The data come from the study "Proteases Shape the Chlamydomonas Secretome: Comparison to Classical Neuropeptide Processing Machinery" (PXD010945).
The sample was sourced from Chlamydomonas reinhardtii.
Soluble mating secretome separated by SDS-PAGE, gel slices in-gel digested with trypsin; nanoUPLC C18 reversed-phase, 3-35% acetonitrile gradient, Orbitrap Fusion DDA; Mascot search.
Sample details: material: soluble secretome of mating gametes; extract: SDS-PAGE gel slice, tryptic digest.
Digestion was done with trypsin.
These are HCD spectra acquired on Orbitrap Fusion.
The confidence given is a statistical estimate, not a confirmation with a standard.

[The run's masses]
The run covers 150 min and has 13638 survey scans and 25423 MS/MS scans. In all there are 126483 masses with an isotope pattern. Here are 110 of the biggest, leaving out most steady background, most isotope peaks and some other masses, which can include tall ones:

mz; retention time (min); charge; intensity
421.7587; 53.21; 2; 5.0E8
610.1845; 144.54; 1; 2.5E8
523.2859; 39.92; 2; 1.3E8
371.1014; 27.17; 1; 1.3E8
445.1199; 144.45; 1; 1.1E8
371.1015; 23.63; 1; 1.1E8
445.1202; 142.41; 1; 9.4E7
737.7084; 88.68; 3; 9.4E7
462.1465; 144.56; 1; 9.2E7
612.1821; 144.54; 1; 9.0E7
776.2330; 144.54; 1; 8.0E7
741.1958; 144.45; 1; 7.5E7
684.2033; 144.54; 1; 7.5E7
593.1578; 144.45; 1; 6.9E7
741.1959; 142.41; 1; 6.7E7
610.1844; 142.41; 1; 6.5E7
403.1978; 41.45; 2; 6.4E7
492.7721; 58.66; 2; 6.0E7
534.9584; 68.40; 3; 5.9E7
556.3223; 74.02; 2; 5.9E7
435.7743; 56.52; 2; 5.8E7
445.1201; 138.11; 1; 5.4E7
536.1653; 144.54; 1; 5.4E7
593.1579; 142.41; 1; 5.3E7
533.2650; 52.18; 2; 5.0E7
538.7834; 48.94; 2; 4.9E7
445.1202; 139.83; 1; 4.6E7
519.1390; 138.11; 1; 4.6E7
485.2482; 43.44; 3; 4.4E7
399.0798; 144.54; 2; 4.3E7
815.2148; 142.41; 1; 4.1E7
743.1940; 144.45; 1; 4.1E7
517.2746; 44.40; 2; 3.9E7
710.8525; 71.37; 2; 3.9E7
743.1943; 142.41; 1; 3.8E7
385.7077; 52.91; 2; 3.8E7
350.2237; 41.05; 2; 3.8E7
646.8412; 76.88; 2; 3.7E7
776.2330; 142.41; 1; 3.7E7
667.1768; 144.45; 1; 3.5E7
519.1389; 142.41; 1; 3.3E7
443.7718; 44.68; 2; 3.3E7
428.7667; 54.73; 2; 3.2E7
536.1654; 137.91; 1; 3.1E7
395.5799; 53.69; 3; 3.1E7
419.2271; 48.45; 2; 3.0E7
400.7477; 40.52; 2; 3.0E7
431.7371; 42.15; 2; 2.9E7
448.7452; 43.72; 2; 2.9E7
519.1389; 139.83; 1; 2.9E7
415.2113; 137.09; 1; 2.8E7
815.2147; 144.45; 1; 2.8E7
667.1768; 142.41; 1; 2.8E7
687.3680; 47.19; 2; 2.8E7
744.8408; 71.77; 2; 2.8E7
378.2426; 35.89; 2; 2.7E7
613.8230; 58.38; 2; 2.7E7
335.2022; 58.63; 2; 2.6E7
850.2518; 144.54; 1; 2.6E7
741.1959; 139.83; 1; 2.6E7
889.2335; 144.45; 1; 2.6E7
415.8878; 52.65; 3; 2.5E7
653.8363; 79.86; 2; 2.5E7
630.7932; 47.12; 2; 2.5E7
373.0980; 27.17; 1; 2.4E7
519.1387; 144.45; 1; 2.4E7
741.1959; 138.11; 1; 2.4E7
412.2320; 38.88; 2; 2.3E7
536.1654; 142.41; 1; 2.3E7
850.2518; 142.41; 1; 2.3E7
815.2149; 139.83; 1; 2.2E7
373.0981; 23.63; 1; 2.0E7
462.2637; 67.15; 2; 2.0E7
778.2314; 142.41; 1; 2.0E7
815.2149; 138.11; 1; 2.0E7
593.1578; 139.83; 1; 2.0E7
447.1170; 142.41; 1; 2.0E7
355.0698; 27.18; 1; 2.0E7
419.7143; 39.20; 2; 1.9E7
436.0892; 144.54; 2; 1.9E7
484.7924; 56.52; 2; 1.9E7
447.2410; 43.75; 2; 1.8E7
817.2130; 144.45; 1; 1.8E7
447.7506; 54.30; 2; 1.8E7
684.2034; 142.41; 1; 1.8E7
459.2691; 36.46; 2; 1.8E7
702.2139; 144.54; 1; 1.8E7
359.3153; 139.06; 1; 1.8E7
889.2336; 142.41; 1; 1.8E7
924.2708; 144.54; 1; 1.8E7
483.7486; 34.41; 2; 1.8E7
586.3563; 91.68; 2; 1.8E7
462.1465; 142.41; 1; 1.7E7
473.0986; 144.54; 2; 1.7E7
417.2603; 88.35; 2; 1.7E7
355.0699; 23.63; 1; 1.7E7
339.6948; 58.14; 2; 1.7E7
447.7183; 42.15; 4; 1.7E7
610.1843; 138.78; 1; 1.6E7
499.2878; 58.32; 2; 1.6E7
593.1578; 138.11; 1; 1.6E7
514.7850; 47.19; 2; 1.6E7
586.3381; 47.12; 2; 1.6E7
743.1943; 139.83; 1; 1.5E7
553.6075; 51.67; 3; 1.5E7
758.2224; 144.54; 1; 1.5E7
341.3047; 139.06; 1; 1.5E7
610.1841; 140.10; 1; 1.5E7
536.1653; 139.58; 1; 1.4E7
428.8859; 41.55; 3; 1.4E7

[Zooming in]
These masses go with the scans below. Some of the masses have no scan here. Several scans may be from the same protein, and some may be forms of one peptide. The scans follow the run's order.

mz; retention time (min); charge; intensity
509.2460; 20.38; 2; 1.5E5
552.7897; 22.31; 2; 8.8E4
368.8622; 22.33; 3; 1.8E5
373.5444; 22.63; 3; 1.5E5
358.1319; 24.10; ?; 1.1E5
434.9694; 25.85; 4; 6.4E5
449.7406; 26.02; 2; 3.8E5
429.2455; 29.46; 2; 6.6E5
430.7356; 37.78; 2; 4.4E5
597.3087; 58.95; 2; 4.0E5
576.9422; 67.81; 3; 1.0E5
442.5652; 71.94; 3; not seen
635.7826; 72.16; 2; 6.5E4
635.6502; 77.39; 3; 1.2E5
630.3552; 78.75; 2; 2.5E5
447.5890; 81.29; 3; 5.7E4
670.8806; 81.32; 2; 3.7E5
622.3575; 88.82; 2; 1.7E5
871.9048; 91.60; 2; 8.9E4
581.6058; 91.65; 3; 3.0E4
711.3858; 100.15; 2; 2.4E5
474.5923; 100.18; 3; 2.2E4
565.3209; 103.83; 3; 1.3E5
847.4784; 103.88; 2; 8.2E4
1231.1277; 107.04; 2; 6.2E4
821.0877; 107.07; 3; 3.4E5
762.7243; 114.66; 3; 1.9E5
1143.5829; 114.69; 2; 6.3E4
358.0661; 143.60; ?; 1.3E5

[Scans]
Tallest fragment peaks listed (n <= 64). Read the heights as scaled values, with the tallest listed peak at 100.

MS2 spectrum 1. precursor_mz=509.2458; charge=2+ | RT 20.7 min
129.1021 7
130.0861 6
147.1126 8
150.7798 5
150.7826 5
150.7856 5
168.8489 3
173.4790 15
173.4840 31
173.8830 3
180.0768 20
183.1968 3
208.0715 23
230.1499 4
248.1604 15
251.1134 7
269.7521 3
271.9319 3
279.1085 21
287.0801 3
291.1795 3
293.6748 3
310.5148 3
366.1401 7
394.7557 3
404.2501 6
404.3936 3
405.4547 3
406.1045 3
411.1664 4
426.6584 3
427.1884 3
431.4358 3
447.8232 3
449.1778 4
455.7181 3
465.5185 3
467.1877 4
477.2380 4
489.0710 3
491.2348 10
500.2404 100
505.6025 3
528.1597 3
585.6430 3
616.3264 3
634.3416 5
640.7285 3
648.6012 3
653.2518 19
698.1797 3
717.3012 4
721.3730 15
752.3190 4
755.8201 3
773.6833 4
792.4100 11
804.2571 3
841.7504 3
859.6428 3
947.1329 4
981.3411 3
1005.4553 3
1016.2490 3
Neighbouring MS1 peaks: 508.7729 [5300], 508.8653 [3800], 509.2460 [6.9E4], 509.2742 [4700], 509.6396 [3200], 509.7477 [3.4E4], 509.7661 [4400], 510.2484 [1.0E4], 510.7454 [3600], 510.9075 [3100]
Top candidate: no peptide assigned

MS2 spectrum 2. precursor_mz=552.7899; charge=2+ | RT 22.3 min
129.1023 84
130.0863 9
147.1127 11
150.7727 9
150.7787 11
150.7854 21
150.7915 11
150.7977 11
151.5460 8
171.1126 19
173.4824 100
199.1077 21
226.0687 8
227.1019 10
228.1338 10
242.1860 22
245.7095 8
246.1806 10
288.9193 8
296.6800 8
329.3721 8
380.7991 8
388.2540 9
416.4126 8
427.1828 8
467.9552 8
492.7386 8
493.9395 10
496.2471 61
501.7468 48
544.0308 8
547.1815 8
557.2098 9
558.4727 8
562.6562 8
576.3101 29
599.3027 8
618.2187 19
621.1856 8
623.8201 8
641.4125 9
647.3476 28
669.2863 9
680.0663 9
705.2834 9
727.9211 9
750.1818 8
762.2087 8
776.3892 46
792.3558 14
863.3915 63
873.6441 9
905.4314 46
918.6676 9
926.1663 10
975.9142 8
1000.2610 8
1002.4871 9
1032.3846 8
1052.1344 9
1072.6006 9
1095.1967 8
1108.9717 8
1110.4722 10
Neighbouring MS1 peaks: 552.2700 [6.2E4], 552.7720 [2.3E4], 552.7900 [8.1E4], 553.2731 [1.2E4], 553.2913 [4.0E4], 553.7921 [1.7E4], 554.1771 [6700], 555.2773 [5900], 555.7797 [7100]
Top candidate: LKADC[Carbamidomethyl]EAAVK [0.99]
Assigned peaks:
- y1, 147.11
- y2, 246.18
- y4, 388.25
- y7, 792.36
- y8, 863.39
- y9 2+, 496.25
- b2, 242.19
- y1-H2O, 129.10
- y1-NH3, 130.09
Further peaks fit a co-eluting peptide: TPEEASVNTR [z=2] - b2 199.11, y5 576.31, y6 647.35, y7 776.39, y8 905.43, y9 1002.49

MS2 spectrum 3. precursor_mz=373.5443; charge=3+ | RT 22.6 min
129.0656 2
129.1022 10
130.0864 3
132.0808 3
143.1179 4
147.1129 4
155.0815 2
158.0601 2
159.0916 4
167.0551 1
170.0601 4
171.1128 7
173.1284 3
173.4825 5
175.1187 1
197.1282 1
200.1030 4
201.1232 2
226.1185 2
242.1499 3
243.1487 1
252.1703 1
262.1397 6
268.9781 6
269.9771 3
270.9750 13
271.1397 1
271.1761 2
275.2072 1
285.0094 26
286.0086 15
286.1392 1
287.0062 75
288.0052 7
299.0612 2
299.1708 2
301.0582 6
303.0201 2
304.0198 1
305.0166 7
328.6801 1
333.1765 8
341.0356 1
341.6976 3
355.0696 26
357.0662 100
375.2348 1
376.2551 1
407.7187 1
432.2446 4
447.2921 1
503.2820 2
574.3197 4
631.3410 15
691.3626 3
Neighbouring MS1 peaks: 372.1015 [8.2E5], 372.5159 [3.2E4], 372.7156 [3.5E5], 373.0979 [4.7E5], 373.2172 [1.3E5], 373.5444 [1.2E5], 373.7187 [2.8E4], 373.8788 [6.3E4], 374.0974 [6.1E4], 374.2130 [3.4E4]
Top candidate: WLKDEATKK [0.90]
Assigned peaks:
- y1, 147.11
- y2, 275.21
- y3, 376.26
- y4, 447.29
- y6, 691.36
- y1-H2O, 129.10
- y1-NH3, 130.09
- immonium W, 159.09

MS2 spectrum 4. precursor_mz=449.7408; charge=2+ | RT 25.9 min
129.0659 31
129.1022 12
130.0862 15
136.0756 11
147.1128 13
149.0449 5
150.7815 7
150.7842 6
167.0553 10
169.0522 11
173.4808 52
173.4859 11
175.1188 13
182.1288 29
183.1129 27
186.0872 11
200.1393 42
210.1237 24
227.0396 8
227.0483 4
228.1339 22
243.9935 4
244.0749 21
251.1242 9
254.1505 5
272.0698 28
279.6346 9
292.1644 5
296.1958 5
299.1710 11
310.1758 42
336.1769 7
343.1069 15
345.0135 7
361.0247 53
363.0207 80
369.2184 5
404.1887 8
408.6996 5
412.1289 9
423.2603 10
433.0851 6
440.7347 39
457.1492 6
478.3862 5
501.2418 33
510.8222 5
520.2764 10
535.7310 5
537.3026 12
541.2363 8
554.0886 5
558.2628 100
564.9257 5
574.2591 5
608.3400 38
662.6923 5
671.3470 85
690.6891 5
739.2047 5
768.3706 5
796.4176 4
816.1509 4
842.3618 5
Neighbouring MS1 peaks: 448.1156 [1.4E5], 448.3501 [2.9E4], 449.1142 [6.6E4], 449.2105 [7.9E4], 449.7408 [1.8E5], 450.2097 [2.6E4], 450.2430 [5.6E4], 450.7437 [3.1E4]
Top candidate: QVIGPNDR [0.99]
Assigned peaks:
- y1, 175.12
- y3, 404.19
- y4, 501.24
- y4 2+, 251.12
- y5, 558.26
- y5 2+, 279.63
- y6, 671.35
- y6 2+, 336.18
- b2, 228.13
- y5-NH3, 541.24
- b2-H2O, 210.12
- a2, 200.14
- prec-H2O 2+, 440.73
Further peaks fit a co-eluting peptide: EC[Carbamidomethyl]ANIYK [z=2] - y1 147.11, y2 310.18, y3 423.26, y4 537.30, y5 608.34, y6 768.37

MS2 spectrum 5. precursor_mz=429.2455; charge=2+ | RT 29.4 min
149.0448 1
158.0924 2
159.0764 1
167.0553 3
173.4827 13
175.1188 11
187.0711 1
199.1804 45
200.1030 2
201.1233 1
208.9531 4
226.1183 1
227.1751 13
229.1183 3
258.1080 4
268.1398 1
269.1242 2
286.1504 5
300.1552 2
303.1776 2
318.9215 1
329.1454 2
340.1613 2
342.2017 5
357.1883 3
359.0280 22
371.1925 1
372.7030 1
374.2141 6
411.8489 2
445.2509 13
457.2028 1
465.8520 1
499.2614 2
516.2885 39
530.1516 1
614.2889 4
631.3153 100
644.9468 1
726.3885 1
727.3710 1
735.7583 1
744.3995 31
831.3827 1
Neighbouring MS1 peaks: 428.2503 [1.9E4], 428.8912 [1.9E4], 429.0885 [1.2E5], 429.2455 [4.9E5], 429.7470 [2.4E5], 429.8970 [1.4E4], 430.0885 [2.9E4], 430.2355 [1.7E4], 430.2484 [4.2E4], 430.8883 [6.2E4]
Top candidate: ILDAAAQR [0.99]
Assigned peaks:
- y1, 175.12
- y2, 303.18
- y3, 374.21
- y4, 445.25
- y5, 516.29
- y6, 631.32
- y7, 744.40
- y7 2+, 372.70
- b2, 227.18
- b3, 342.20
- y1-NH3, 158.09
- y2-NH3, 286.15
- y3-NH3, 357.19
- y5-NH3, 499.26
- y6-NH3, 614.29
- y7-H2O, 726.39
- y7-NH3, 727.37
- a2, 199.18
- internal DA-CO, 159.08
- internal DA, 187.07
- internal AQ, 200.10
- internal LD-CO, 201.12
- internal LD, 229.12
- internal DAA, 258.11
- internal LDA, 300.16
- internal DAAA, 329.15
- internal LDAA, 371.19

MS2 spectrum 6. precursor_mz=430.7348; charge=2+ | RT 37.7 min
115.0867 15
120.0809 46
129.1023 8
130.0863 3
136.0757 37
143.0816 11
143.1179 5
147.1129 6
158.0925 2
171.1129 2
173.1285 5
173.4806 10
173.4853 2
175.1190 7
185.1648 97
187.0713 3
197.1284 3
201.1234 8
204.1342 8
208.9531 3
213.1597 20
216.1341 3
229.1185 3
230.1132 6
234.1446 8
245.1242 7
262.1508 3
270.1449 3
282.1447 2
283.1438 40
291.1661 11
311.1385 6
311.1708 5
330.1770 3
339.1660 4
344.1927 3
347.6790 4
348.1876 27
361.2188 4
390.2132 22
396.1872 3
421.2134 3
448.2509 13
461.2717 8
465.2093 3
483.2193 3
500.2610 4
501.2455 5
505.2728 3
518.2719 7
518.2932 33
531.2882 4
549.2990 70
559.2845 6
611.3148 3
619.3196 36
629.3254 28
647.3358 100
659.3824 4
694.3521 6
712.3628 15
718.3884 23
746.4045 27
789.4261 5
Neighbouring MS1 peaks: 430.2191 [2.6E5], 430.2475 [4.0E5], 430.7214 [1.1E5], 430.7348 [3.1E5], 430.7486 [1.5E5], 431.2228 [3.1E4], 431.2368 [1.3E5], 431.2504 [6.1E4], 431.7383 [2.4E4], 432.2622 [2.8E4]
Top candidate: AAVTQWGK [0.99]
Assigned peaks:
- y1, 147.11
- y2, 204.13
- y3, 390.21
- y4, 518.27
- y5, 619.32
- y6, 718.39
- y7, 789.43
- b2, 143.08
- y1-H2O, 129.10
- y1-NH3, 130.09
- y4-H2O, 500.26
- y4-NH3, 501.25
- a2, 115.09
Further peaks fit a co-eluting peptide: LVEGLGGSK [z=2] - b2 213.16, y2 234.14, y3 291.17, y4 348.19, y5 461.27, y6 518.29, y7 647.34, y8 746.40

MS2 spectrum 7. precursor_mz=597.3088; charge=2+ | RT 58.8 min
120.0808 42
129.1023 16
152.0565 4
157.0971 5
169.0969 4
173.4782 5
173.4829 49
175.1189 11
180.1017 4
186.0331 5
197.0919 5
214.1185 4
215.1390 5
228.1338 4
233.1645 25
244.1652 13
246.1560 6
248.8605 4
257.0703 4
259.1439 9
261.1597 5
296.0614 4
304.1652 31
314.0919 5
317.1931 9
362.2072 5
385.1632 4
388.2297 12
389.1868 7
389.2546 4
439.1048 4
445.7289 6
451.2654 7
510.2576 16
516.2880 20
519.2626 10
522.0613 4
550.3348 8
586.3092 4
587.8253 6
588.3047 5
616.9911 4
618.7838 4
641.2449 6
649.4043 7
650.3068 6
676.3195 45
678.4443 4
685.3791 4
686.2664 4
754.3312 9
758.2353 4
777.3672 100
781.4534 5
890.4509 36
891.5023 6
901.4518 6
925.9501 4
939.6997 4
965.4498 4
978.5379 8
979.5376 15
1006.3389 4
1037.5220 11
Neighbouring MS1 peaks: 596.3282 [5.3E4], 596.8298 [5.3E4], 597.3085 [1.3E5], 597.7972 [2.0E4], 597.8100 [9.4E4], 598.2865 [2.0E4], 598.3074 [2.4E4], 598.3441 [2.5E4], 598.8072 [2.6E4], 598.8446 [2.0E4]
Top candidate: GVFLTC[Carbamidomethyl]QAAAR [0.99]
Assigned peaks:
- y1, 175.12
- y2, 246.16
- y3, 317.19
- y4, 388.23
- y5, 516.29
- y6, 676.32
- y7, 777.37
- y7 2+, 389.19
- y8, 890.45
- y8 2+, 445.73
- y9, 1037.52
- y9 2+, 519.26
- b2, 157.10
- b3, 304.17
- y9-H2O 2+, 510.26
- a2, 129.10
- prec-H2O 2+, 588.30
- internal AAA, 214.12
- internal LT, 215.14
- internal FL-CO, 233.16
- internal FL, 261.16
- internal FLT, 362.21
- immonium F, 120.08

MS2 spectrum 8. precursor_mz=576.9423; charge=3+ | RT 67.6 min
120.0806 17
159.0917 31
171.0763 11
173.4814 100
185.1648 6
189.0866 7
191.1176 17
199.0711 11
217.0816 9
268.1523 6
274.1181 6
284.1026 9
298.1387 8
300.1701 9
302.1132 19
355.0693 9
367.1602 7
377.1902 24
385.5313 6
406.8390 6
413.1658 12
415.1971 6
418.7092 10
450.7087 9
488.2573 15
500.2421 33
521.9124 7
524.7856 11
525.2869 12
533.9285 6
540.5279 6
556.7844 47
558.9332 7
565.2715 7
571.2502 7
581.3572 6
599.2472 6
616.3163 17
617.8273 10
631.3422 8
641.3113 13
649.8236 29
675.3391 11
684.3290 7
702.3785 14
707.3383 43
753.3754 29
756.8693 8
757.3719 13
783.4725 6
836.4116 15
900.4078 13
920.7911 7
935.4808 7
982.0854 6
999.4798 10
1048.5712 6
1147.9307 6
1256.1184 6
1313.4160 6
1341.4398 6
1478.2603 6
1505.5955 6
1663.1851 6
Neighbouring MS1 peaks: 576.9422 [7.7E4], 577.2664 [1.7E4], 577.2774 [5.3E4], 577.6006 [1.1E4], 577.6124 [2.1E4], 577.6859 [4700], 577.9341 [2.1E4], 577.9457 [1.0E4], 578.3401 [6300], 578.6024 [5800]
Top candidate: ESVDWLVM[Oxidation]HQANQR [0.99]
Assigned peaks:
- y4, 488.26
- y5, 616.32
- y6, 753.38
- y6 2+, 377.19
- y7, 900.41
- y7 2+, 450.71
- y8, 999.48
- y8 2+, 500.24
- y9 2+, 556.78
- y10 2+, 649.82
- y11 2+, 707.34
- y12 2+, 756.87
- y13 3+, 533.93
- b2, 217.08
- y7-CH4SO, 836.41
- y7-CH4SO 2+, 418.71
- y8-CH4SO, 935.48
- y9-CH4SO 2+, 524.79
- y10-CH4SO 2+, 617.83
- y10-NH3 2+, 641.31
- y11-CH4SO 2+, 675.34
- b2-H2O, 199.07
- b3-H2O, 298.14
- b4-H2O, 413.17
- b5-H2O, 599.25
- a2, 189.09
- internal DW-CO, 274.12
- internal WL, 300.17
- internal DW, 302.11
- internal DWL, 415.20
- immonium W, 159.09
- y9-CH4SO 2+ iso1, 525.29
- y12 2+ iso1, 757.37

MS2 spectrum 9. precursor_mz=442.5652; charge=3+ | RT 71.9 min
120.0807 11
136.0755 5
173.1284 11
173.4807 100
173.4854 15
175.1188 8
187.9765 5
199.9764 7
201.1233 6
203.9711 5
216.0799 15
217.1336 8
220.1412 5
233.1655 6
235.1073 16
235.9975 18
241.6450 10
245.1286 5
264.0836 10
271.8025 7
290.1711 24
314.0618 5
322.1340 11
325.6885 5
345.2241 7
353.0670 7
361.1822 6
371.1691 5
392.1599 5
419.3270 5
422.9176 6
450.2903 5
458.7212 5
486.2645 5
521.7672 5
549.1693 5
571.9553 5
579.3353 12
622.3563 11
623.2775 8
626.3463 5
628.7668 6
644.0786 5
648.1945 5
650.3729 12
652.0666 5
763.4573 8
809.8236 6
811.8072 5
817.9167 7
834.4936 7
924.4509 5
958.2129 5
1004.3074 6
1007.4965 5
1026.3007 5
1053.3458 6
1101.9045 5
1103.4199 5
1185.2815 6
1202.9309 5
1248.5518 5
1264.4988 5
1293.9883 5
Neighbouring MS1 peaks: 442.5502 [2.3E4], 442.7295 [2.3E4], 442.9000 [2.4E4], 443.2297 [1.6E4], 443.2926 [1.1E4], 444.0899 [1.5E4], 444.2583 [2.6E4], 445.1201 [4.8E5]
Top candidate: C[Carbamidomethyl]MSLALAPHGIR [0.99]
Assigned peaks:
- y1, 175.12
- y3, 345.22
- y4 2+, 241.65
- y5, 579.34
- y5 2+, 290.17
- y6, 650.37
- y6 2+, 325.69
- y7, 763.46
- y8, 834.49
- a2, 264.08

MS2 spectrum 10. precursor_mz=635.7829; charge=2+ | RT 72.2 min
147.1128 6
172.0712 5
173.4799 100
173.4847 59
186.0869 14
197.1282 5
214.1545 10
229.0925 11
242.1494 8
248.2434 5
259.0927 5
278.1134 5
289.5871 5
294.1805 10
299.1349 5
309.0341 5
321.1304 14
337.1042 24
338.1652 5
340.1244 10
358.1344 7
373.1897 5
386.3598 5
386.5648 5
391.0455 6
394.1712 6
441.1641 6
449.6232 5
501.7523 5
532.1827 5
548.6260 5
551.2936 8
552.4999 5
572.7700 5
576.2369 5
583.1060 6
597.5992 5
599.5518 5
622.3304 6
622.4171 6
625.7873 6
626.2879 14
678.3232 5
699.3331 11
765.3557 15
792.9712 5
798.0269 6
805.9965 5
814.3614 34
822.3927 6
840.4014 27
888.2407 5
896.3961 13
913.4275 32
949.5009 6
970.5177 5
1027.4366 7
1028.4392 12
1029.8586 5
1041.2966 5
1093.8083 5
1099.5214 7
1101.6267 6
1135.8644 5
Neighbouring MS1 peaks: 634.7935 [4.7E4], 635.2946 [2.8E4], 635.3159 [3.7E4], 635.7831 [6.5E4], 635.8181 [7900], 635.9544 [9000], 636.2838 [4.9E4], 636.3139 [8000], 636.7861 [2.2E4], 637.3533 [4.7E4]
Top candidate: GDGQVDFEEFK [0.99]
Assigned peaks:
- y1, 147.11
- y2, 294.18
- y5, 699.33
- y6, 814.36
- y7, 913.43
- b4, 358.13
- y7-NH3, 896.40
- b4-H2O, 340.12
Further peaks fit a co-eluting peptide: QLMMSMAEATR [z=2] - b2 242.15, b3 373.19, y6 678.32, y7 765.36, y9 1027.44

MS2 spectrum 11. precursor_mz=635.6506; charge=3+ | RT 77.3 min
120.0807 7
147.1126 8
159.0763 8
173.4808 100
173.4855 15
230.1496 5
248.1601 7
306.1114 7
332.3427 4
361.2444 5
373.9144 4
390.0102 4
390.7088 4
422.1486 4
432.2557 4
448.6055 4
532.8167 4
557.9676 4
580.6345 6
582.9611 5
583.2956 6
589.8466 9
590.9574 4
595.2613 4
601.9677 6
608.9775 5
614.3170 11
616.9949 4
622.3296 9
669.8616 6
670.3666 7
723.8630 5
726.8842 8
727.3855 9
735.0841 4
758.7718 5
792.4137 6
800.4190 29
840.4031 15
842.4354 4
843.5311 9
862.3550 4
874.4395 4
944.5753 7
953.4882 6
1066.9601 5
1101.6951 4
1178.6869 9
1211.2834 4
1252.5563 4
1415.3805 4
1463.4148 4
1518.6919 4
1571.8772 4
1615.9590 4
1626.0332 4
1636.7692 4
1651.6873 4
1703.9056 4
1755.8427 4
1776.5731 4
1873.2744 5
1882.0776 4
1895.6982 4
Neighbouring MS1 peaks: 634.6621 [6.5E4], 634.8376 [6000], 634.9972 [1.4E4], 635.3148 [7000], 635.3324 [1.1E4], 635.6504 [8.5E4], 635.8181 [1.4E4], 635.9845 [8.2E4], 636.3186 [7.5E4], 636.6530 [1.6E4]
Top candidate: TGM[Oxidation]FNC[Carbamidomethyl]PHTGVALAALTK [0.99]
Assigned peaks:
- y1, 147.11
- y2, 248.16
- y3, 361.24
- y9, 843.53
- y10, 944.58
- y12, 1178.69
- y12 2+, 589.85
- y13 2+, 669.86
- y14 2+, 726.88
- y15 2+, 800.42
- y16 3+, 582.96
- y17 3+, 601.97
- b2, 159.08
- b3, 306.11
- y2-H2O, 230.15
- prec-CH4SO 3+, 614.32
- internal FNC[Carbamidomethyl], 422.15
- immonium F, 120.08
- y16 3+ iso1, 583.30
- y13 2+ iso1, 670.37
- y14 2+ iso1, 727.39

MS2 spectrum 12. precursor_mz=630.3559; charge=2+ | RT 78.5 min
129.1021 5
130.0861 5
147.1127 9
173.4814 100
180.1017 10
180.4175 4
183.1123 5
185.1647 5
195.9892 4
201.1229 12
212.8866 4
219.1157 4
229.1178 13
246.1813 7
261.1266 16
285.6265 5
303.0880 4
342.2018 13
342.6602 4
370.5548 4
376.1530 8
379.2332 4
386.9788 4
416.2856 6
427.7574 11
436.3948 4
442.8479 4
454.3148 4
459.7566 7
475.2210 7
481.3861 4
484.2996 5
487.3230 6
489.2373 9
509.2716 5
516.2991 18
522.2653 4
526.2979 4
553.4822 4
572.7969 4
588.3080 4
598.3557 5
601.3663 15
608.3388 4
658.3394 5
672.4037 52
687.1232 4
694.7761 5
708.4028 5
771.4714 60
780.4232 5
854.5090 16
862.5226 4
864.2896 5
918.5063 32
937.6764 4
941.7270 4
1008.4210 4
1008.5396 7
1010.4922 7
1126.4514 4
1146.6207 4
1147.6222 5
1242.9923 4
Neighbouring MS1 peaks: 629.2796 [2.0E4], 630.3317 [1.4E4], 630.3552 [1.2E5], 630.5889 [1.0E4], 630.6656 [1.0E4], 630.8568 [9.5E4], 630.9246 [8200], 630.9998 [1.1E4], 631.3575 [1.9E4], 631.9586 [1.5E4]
Top candidate: LDIM[Oxidation]VANAGIVK [0.99]
Assigned peaks:
- y1, 147.11
- y2, 246.18
- y4, 416.29
- y5, 487.32
- y6, 601.37
- y7, 672.40
- y8, 771.47
- y9, 918.51
- y9 2+, 459.76
- y10 2+, 516.30
- y11, 1146.62
- b2, 229.12
- b3, 342.20
- b4, 489.24
- b5, 588.31
- y1-H2O, 129.10
- y1-NH3, 130.09
- y9-CH4SO, 854.51
- y9-CH4SO 2+, 427.76
- y10-CH4SO 2+, 484.30
- b8-CH4SO, 780.42
- a2, 201.12
- prec-CH4SO 2+, 598.36
- internal IM[Oxidation], 261.13
- internal DIM[Oxidation], 376.15
- internal DIM[Oxidation]V, 475.22
- y11 iso1, 1147.62

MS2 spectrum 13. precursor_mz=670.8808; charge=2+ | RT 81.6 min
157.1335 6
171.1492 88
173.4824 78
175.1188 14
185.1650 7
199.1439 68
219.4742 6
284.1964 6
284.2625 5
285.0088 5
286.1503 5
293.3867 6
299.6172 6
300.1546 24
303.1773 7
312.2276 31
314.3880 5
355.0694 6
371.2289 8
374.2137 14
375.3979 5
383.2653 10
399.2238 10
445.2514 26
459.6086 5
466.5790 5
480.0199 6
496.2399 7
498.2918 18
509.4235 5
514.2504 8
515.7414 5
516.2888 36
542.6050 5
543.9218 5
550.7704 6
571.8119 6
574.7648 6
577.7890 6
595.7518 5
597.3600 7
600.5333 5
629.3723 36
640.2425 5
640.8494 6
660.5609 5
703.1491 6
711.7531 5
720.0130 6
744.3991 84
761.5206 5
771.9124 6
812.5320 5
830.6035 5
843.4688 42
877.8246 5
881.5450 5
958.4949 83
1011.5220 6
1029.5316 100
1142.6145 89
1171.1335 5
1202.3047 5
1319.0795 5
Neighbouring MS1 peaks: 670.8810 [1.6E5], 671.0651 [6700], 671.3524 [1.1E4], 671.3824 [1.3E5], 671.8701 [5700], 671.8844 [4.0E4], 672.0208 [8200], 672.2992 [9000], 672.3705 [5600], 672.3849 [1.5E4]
Top candidate: VVLADVDLAAAQR [0.99]
Assigned peaks:
- y1, 175.12
- y2, 303.18
- y3, 374.21
- y4, 445.25
- y5, 516.29
- y6, 629.37
- y7, 744.40
- y8, 843.47
- y9, 958.49
- y10, 1029.53
- y11, 1142.61
- y11 2+, 571.81
- b2, 199.14
- b3, 312.23
- b4, 383.27
- b5, 498.29
- b6, 597.36
- y2-NH3, 286.15
- y10-H2O, 1011.52
- a2, 171.15
- internal VLA, 284.20
- internal LAD, 300.15
- internal VLAD, 399.22

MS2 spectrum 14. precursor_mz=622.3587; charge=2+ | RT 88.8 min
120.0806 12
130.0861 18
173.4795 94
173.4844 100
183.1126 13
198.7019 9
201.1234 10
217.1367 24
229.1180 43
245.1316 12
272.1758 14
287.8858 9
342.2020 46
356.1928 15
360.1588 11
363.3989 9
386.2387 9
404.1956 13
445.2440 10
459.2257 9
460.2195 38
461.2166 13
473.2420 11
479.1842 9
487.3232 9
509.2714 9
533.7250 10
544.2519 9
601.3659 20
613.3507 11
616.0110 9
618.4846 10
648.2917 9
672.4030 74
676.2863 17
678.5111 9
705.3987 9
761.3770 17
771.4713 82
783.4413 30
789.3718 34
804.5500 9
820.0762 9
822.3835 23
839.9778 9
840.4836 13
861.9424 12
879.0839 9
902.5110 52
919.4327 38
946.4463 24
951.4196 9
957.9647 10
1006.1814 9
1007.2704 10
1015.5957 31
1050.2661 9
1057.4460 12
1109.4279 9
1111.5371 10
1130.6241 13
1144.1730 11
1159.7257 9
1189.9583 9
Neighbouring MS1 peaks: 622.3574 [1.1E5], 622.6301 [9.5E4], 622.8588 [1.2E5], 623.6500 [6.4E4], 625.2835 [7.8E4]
Compared with scan 12, the neutral mass is about 15.99 Da lighter. Shared peaks include scan 12's b2, b3, y5, y6, y7 and y8. Moved by the same mass: that scan's b4 to 473.24, y9 to 902.51, y11 to 1130.62.
Top candidate: LDIMVANAGIVK [0.99]
Assigned peaks:
- y5, 487.32
- y6, 601.37
- y7, 672.40
- y8, 771.47
- y8 2+, 386.24
- y9, 902.51
- y10, 1015.60
- y11, 1130.62
- b2, 229.12
- b3, 342.20
- b4, 473.24
- y1-NH3, 130.09
- a2, 201.12
- a4, 445.24
- prec-H2O 2+, 613.35
- internal VANA, 356.19
- internal DIM, 360.16
- internal DIMV, 459.23

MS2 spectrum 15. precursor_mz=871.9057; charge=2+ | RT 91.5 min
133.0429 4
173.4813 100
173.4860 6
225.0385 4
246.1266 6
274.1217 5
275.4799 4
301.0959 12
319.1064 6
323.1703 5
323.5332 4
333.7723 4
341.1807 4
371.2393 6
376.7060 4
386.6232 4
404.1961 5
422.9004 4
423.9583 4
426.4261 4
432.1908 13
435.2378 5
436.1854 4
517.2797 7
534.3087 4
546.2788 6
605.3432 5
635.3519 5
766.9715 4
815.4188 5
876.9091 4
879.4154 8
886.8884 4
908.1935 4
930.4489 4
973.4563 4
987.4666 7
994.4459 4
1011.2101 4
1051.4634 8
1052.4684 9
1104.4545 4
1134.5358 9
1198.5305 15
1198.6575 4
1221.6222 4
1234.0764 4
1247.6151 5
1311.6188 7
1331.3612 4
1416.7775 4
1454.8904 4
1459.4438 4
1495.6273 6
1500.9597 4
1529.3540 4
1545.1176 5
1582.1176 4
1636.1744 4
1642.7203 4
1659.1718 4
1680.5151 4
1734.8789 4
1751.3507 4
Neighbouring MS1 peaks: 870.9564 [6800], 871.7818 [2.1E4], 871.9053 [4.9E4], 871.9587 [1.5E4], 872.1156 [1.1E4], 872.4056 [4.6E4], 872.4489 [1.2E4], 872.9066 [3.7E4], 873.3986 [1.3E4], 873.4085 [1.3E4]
Top candidate: GTC[Carbamidomethyl]ILFGDGC[Carbamidomethyl]GAVLM[Oxidation]R [0.99]
Assigned peaks:
- y3, 435.24
- y4, 534.31
- y5, 605.34
- y8, 879.42
- y9, 994.45
- y10, 1051.46
- y11, 1198.53
- y12, 1311.62
- b3, 319.11
- b4, 432.19
- y3-CH4SO, 371.24
- y4-NH3, 517.28
- y8-CH4SO, 815.42
- y9-CH4SO, 930.45
- y10-CH4SO, 987.47
- y11-CH4SO, 1134.54
- y12-CH4SO, 1247.62
- b3-H2O, 301.10
- a4, 404.20
- immonium C(cam), 133.04
- y10 iso1, 1052.47

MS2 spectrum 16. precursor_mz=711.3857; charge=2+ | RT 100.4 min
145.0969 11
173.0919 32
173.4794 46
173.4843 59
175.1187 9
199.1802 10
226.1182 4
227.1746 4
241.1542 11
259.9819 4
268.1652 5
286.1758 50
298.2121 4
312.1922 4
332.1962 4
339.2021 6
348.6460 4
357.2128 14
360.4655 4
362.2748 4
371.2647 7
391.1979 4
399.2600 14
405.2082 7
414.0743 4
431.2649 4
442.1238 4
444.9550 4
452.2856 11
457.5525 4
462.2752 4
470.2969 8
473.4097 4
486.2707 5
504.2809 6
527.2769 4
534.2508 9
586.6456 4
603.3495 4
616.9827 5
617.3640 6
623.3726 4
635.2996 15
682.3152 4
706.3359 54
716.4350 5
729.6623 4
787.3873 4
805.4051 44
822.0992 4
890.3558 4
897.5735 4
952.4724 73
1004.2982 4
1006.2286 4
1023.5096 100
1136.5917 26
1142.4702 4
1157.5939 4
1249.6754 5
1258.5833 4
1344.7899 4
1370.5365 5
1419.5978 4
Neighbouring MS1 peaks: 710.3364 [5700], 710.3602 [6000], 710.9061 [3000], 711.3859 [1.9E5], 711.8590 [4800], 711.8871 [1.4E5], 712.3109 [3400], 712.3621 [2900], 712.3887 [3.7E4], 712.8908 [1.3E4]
Top candidate: TALIAFVATETER [0.99]
Assigned peaks:
- y1, 175.12
- y3, 405.21
- y4, 534.25
- y5, 635.30
- y6, 706.34
- y7, 805.41
- y8, 952.47
- y9, 1023.51
- y10, 1136.59
- y11, 1249.68
- b2, 173.09
- b3, 286.18
- b4, 399.26
- b5, 470.30
- b6, 617.36
- b7, 716.44
- y7-H2O, 787.39
- b3-H2O, 268.17
- b5-H2O, 452.29
- a2, 145.10
- a4, 371.26
- internal LI-CO, 199.18
- internal LI, 227.17
- internal ALI, 298.21
- internal IAF, 332.20
- internal IAFV, 431.26

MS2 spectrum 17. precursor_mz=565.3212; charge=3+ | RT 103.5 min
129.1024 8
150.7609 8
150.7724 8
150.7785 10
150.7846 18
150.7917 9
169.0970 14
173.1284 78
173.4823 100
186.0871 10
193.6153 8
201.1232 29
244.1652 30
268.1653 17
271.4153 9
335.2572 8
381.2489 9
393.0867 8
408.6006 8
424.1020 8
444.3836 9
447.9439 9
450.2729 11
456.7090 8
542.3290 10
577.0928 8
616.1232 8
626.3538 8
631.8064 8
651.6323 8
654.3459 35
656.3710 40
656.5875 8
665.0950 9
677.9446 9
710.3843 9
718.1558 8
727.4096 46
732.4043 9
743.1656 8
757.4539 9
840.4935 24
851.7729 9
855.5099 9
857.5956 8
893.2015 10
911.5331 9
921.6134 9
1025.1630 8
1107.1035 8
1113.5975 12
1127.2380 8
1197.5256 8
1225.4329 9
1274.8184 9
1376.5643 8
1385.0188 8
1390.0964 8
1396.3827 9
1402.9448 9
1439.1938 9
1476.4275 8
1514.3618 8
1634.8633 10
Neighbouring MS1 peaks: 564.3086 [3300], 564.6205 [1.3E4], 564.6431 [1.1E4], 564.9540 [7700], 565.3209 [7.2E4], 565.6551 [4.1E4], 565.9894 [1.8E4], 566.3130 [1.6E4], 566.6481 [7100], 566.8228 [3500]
Top candidate: TVPAVIDSALANANLPK [0.99]
Assigned peaks:
- y2, 244.17
- y5, 542.33
- y6, 656.37
- y7, 727.41
- y8, 840.49
- y9, 911.53
- y11, 1113.60
- b2, 201.12
- y1-H2O, 129.10
- y7-NH3, 710.38
- b5-H2O, 450.27
- a2, 173.13
- internal VPA, 268.17
- internal PAVI, 381.25

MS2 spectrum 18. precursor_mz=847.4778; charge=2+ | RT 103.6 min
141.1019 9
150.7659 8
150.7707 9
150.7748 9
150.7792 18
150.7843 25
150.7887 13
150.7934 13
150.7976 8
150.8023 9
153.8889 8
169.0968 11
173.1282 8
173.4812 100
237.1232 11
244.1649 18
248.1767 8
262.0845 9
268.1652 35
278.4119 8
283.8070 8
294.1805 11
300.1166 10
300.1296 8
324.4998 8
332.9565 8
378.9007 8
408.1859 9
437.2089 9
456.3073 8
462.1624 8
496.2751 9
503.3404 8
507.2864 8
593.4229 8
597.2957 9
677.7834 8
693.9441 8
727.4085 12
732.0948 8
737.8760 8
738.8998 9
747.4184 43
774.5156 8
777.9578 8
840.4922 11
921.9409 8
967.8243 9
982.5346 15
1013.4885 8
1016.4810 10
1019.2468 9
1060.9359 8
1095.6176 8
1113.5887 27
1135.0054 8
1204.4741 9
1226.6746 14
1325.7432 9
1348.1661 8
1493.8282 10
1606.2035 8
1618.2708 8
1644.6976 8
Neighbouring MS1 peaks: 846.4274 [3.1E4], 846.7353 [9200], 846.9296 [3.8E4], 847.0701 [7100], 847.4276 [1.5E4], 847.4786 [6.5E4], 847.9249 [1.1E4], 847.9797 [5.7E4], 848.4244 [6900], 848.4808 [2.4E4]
Same neutral mass as scan 17, at another charge and at about the same time. Shared peaks include that scan's y2, y7, y8 and y11.
Top candidate: TVPAVIDSALANANLPK [0.90]
Assigned peaks:
- y2, 244.16
- y7, 727.41
- y8, 840.49
- y11, 1113.59
- y12, 1226.67
- y13, 1325.74
- y15, 1493.83
- y15 2+, 747.42
- y15-NH3 2+, 738.90
- a2, 173.13
- internal VPA, 268.17
- internal NAN, 300.13
- internal PAVID, 496.28

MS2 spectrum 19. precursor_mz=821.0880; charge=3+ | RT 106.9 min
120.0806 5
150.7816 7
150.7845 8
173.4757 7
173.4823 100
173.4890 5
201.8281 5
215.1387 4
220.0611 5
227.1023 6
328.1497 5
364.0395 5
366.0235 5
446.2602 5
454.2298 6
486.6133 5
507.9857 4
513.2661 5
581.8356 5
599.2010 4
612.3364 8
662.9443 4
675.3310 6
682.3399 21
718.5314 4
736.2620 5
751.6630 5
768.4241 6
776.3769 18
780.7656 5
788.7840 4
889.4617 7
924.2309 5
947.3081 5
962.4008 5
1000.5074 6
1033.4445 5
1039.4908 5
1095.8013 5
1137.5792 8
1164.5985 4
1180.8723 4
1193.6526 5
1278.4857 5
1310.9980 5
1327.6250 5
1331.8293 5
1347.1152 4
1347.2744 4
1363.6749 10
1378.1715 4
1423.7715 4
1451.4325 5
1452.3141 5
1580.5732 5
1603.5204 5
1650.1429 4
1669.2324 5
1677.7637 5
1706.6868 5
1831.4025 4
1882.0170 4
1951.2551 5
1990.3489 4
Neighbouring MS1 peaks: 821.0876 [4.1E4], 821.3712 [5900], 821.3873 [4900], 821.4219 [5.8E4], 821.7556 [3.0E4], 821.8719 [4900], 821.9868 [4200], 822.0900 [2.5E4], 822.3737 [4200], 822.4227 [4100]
Top candidate: AAEQLVGVGSSVPETFLTNDDLAK [0.90]
Assigned peaks:
- y4, 446.26
- y6, 675.33
- y7, 776.38
- y8, 889.46
- y10, 1137.58
- y12, 1363.67
- y12 2+, 682.34
- b5, 513.27
- b6, 612.34
- b8, 768.42
- internal PET, 328.15
- immonium F, 120.08

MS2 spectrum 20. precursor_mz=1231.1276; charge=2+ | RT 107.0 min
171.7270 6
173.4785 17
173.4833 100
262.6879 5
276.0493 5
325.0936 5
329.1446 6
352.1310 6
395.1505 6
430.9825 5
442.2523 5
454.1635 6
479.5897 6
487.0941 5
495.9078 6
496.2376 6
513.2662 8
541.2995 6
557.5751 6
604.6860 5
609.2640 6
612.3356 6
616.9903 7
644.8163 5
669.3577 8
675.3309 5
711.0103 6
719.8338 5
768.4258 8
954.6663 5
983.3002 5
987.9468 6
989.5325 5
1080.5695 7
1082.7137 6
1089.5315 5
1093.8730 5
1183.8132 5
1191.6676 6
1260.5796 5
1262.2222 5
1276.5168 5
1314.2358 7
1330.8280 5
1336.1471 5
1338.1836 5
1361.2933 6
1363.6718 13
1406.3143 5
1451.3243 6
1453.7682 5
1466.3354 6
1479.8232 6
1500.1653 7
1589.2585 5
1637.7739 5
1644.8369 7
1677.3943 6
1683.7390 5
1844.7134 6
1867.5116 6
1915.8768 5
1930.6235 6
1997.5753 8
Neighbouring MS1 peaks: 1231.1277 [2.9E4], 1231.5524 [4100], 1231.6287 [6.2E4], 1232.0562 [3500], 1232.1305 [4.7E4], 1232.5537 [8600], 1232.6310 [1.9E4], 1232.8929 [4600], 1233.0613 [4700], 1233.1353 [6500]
The same neutral mass as scan 19, in a different charge state and at about the same time. Shared peaks include that scan's b5, b6, b8, y6 and y12.
Top candidate: AAEQLVGVGSSVPETFLTNDDLAK [0.90]
Assigned peaks:
- y6, 675.33
- y12, 1363.67
- b5, 513.27
- b6, 612.34
- b7, 669.36
- b8, 768.43
- b5-NH3, 496.24
- b12-H2O, 1080.57

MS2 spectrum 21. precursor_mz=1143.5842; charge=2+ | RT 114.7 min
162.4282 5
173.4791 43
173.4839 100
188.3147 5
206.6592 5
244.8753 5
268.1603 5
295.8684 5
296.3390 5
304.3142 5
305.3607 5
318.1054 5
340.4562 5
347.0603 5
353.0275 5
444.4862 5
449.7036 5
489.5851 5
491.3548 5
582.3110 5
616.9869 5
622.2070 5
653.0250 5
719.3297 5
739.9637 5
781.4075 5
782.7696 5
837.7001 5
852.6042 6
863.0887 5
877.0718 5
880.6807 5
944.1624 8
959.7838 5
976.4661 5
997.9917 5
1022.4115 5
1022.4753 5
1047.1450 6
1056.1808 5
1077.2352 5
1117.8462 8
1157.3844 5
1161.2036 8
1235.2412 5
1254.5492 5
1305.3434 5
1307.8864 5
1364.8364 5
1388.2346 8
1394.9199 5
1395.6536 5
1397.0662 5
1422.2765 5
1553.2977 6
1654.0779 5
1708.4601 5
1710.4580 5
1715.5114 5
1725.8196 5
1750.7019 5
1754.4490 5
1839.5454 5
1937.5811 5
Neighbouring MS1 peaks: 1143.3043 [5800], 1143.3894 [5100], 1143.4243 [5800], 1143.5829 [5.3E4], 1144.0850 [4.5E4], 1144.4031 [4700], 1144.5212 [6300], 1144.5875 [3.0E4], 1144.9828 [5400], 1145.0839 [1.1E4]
Top candidate: VNSVGPGSIATDVLASVASDEAAR [0.60]
Assigned peaks:
- y7, 719.33
- y10, 976.47

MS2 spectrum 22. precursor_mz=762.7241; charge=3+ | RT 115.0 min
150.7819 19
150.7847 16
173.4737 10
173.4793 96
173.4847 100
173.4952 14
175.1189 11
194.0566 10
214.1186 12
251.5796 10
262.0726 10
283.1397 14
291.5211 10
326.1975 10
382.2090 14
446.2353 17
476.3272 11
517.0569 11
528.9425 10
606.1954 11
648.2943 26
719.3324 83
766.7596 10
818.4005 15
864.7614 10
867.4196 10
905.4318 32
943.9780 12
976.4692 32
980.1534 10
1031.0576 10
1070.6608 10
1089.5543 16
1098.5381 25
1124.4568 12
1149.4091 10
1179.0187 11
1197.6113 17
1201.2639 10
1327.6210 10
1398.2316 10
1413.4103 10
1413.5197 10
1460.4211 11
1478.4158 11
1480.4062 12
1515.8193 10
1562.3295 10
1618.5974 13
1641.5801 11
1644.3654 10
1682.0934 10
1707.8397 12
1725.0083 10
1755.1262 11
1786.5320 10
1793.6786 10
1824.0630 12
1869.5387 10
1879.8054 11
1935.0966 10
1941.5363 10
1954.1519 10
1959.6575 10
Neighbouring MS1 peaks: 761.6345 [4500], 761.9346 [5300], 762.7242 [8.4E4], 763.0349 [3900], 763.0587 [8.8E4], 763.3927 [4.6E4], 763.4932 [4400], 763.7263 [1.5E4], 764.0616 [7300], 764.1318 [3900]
Top candidate: VNSVGPGSIATDVLASVASDEAAR [0.90]
Assigned peaks:
- y1, 175.12
- y4, 446.24
- y6, 648.29
- y7, 719.33
- y8, 818.40
- y9, 905.43
- y10, 976.47
- y11, 1089.55
- y20 2+, 943.98
- b2, 214.12
- b12, 1098.54
- b13, 1197.61
- b3-H2O, 283.14
- b4-H2O, 382.21

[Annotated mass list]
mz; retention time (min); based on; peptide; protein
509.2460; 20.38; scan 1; unknown; -
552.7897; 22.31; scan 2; LKADC[Carbamidomethyl]EAAVK; Ketoreductase domain-containing protein (A8I6B9)
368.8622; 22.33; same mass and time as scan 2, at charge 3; LKADC[Carbamidomethyl]EAAVK; Ketoreductase domain-containing protein (A8I6B9)
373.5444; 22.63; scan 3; WLKDEATKK; Uncharacterized protein (A0A2K3E4D4)
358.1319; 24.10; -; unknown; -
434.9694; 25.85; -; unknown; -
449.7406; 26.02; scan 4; QVIGPNDR; threonine synthase (A8HZZ1)
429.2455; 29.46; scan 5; ILDAAAQR; beta-ketoacyl-[acyl-carrier-protein] synthase III (A0A2K3DTB8)
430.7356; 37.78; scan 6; AAVTQWGK; Ketoreductase domain-containing protein (A8I6B9)
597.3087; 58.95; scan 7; GVFLTC[Carbamidomethyl]QAAAR; Ketoreductase domain-containing protein (A8I6B9)
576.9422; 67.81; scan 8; ESVDWLVM[Oxidation]HQANQR; beta-ketoacyl-[acyl-carrier-protein] synthase III (A0A2K3DTB8)
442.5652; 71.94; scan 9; C[Carbamidomethyl]MSLALAPHGIR; Ketoreductase domain-containing protein (A8I6B9)
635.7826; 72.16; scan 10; GDGQVDFEEFK; EF-hand domain-containing protein (A0A2K3DYQ5)
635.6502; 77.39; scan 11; TGM[Oxidation]FNC[Carbamidomethyl]PHTGVALAALTK; threonine synthase (A8HZZ1)
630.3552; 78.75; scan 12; LDIM[Oxidation]VANAGIVK; Ketoreductase domain-containing protein (A8I6B9)
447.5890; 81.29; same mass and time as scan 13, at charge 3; VVLADVDLAAAQR; Ketoreductase domain-containing protein (A8I6B9)
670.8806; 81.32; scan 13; VVLADVDLAAAQR; Ketoreductase domain-containing protein (A8I6B9)
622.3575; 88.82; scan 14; LDIMVANAGIVK; Ketoreductase domain-containing protein (A8I6B9)
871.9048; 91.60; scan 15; GTC[Carbamidomethyl]ILFGDGC[Carbamidomethyl]GAVLM[Oxidation]R; beta-ketoacyl-[acyl-carrier-protein] synthase III (A0A2K3DTB8)
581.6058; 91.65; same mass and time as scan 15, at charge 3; GTC[Carbamidomethyl]ILFGDGC[Carbamidomethyl]GAVLM[Oxidation]R; beta-ketoacyl-[acyl-carrier-protein] synthase III (A0A2K3DTB8)
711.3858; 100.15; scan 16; TALIAFVATETER; Uncharacterized protein (A0A2K3E4D4)
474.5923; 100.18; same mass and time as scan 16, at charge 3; TALIAFVATETER; Uncharacterized protein (A0A2K3E4D4)
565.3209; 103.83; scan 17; TVPAVIDSALANANLPK; beta-ketoacyl-[acyl-carrier-protein] synthase III (A0A2K3DTB8)
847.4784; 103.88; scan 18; TVPAVIDSALANANLPK; beta-ketoacyl-[acyl-carrier-protein] synthase III (A0A2K3DTB8)
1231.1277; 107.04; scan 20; AAEQLVGVGSSVPETFLTNDDLAK; beta-ketoacyl-[acyl-carrier-protein] synthase III (A0A2K3DTB8)
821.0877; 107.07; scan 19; AAEQLVGVGSSVPETFLTNDDLAK; beta-ketoacyl-[acyl-carrier-protein] synthase III (A0A2K3DTB8)
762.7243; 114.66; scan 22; VNSVGPGSIATDVLASVASDEAAR; Ketoreductase domain-containing protein (A8I6B9)
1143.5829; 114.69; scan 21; VNSVGPGSIATDVLASVASDEAAR (uncertain); Ketoreductase domain-containing protein (A8I6B9), if the peptide is right
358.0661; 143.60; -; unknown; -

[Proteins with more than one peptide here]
- Scans 2, 6, 7, 9, 12, 13, 14 and 22: 7 peptides of Ketoreductase domain-containing protein (CHLRE_07g315750v5, A8I6B9). These scans cover residues 39-51, 72-101, 123-133 and 181-216 of its 267 residues. Scan 21 may belong here too.
- Scans 3 and 16: 2 peptides of Uncharacterized protein (CHLRE_02g142206v5, A0A2K3E4D4). These scans cover residues 173-185 and 280-288 of its 302 residues.
- Scans 4 and 11: 2 peptides of threonine synthase (CHLRE_10g451900v5, A8HZZ1). These scans cover residues 414-431 and 436-443 of its 498 residues.
- Scans 5, 8, 15, 17, 18, 19 and 20: 5 peptides of beta-ketoacyl-[acyl-carrier-protein] synthase III (CHLRE_04g216950v5, A0A2K3DTB8). These scans cover residues 43-66, 193-208 and 275-313 of its 374 residues.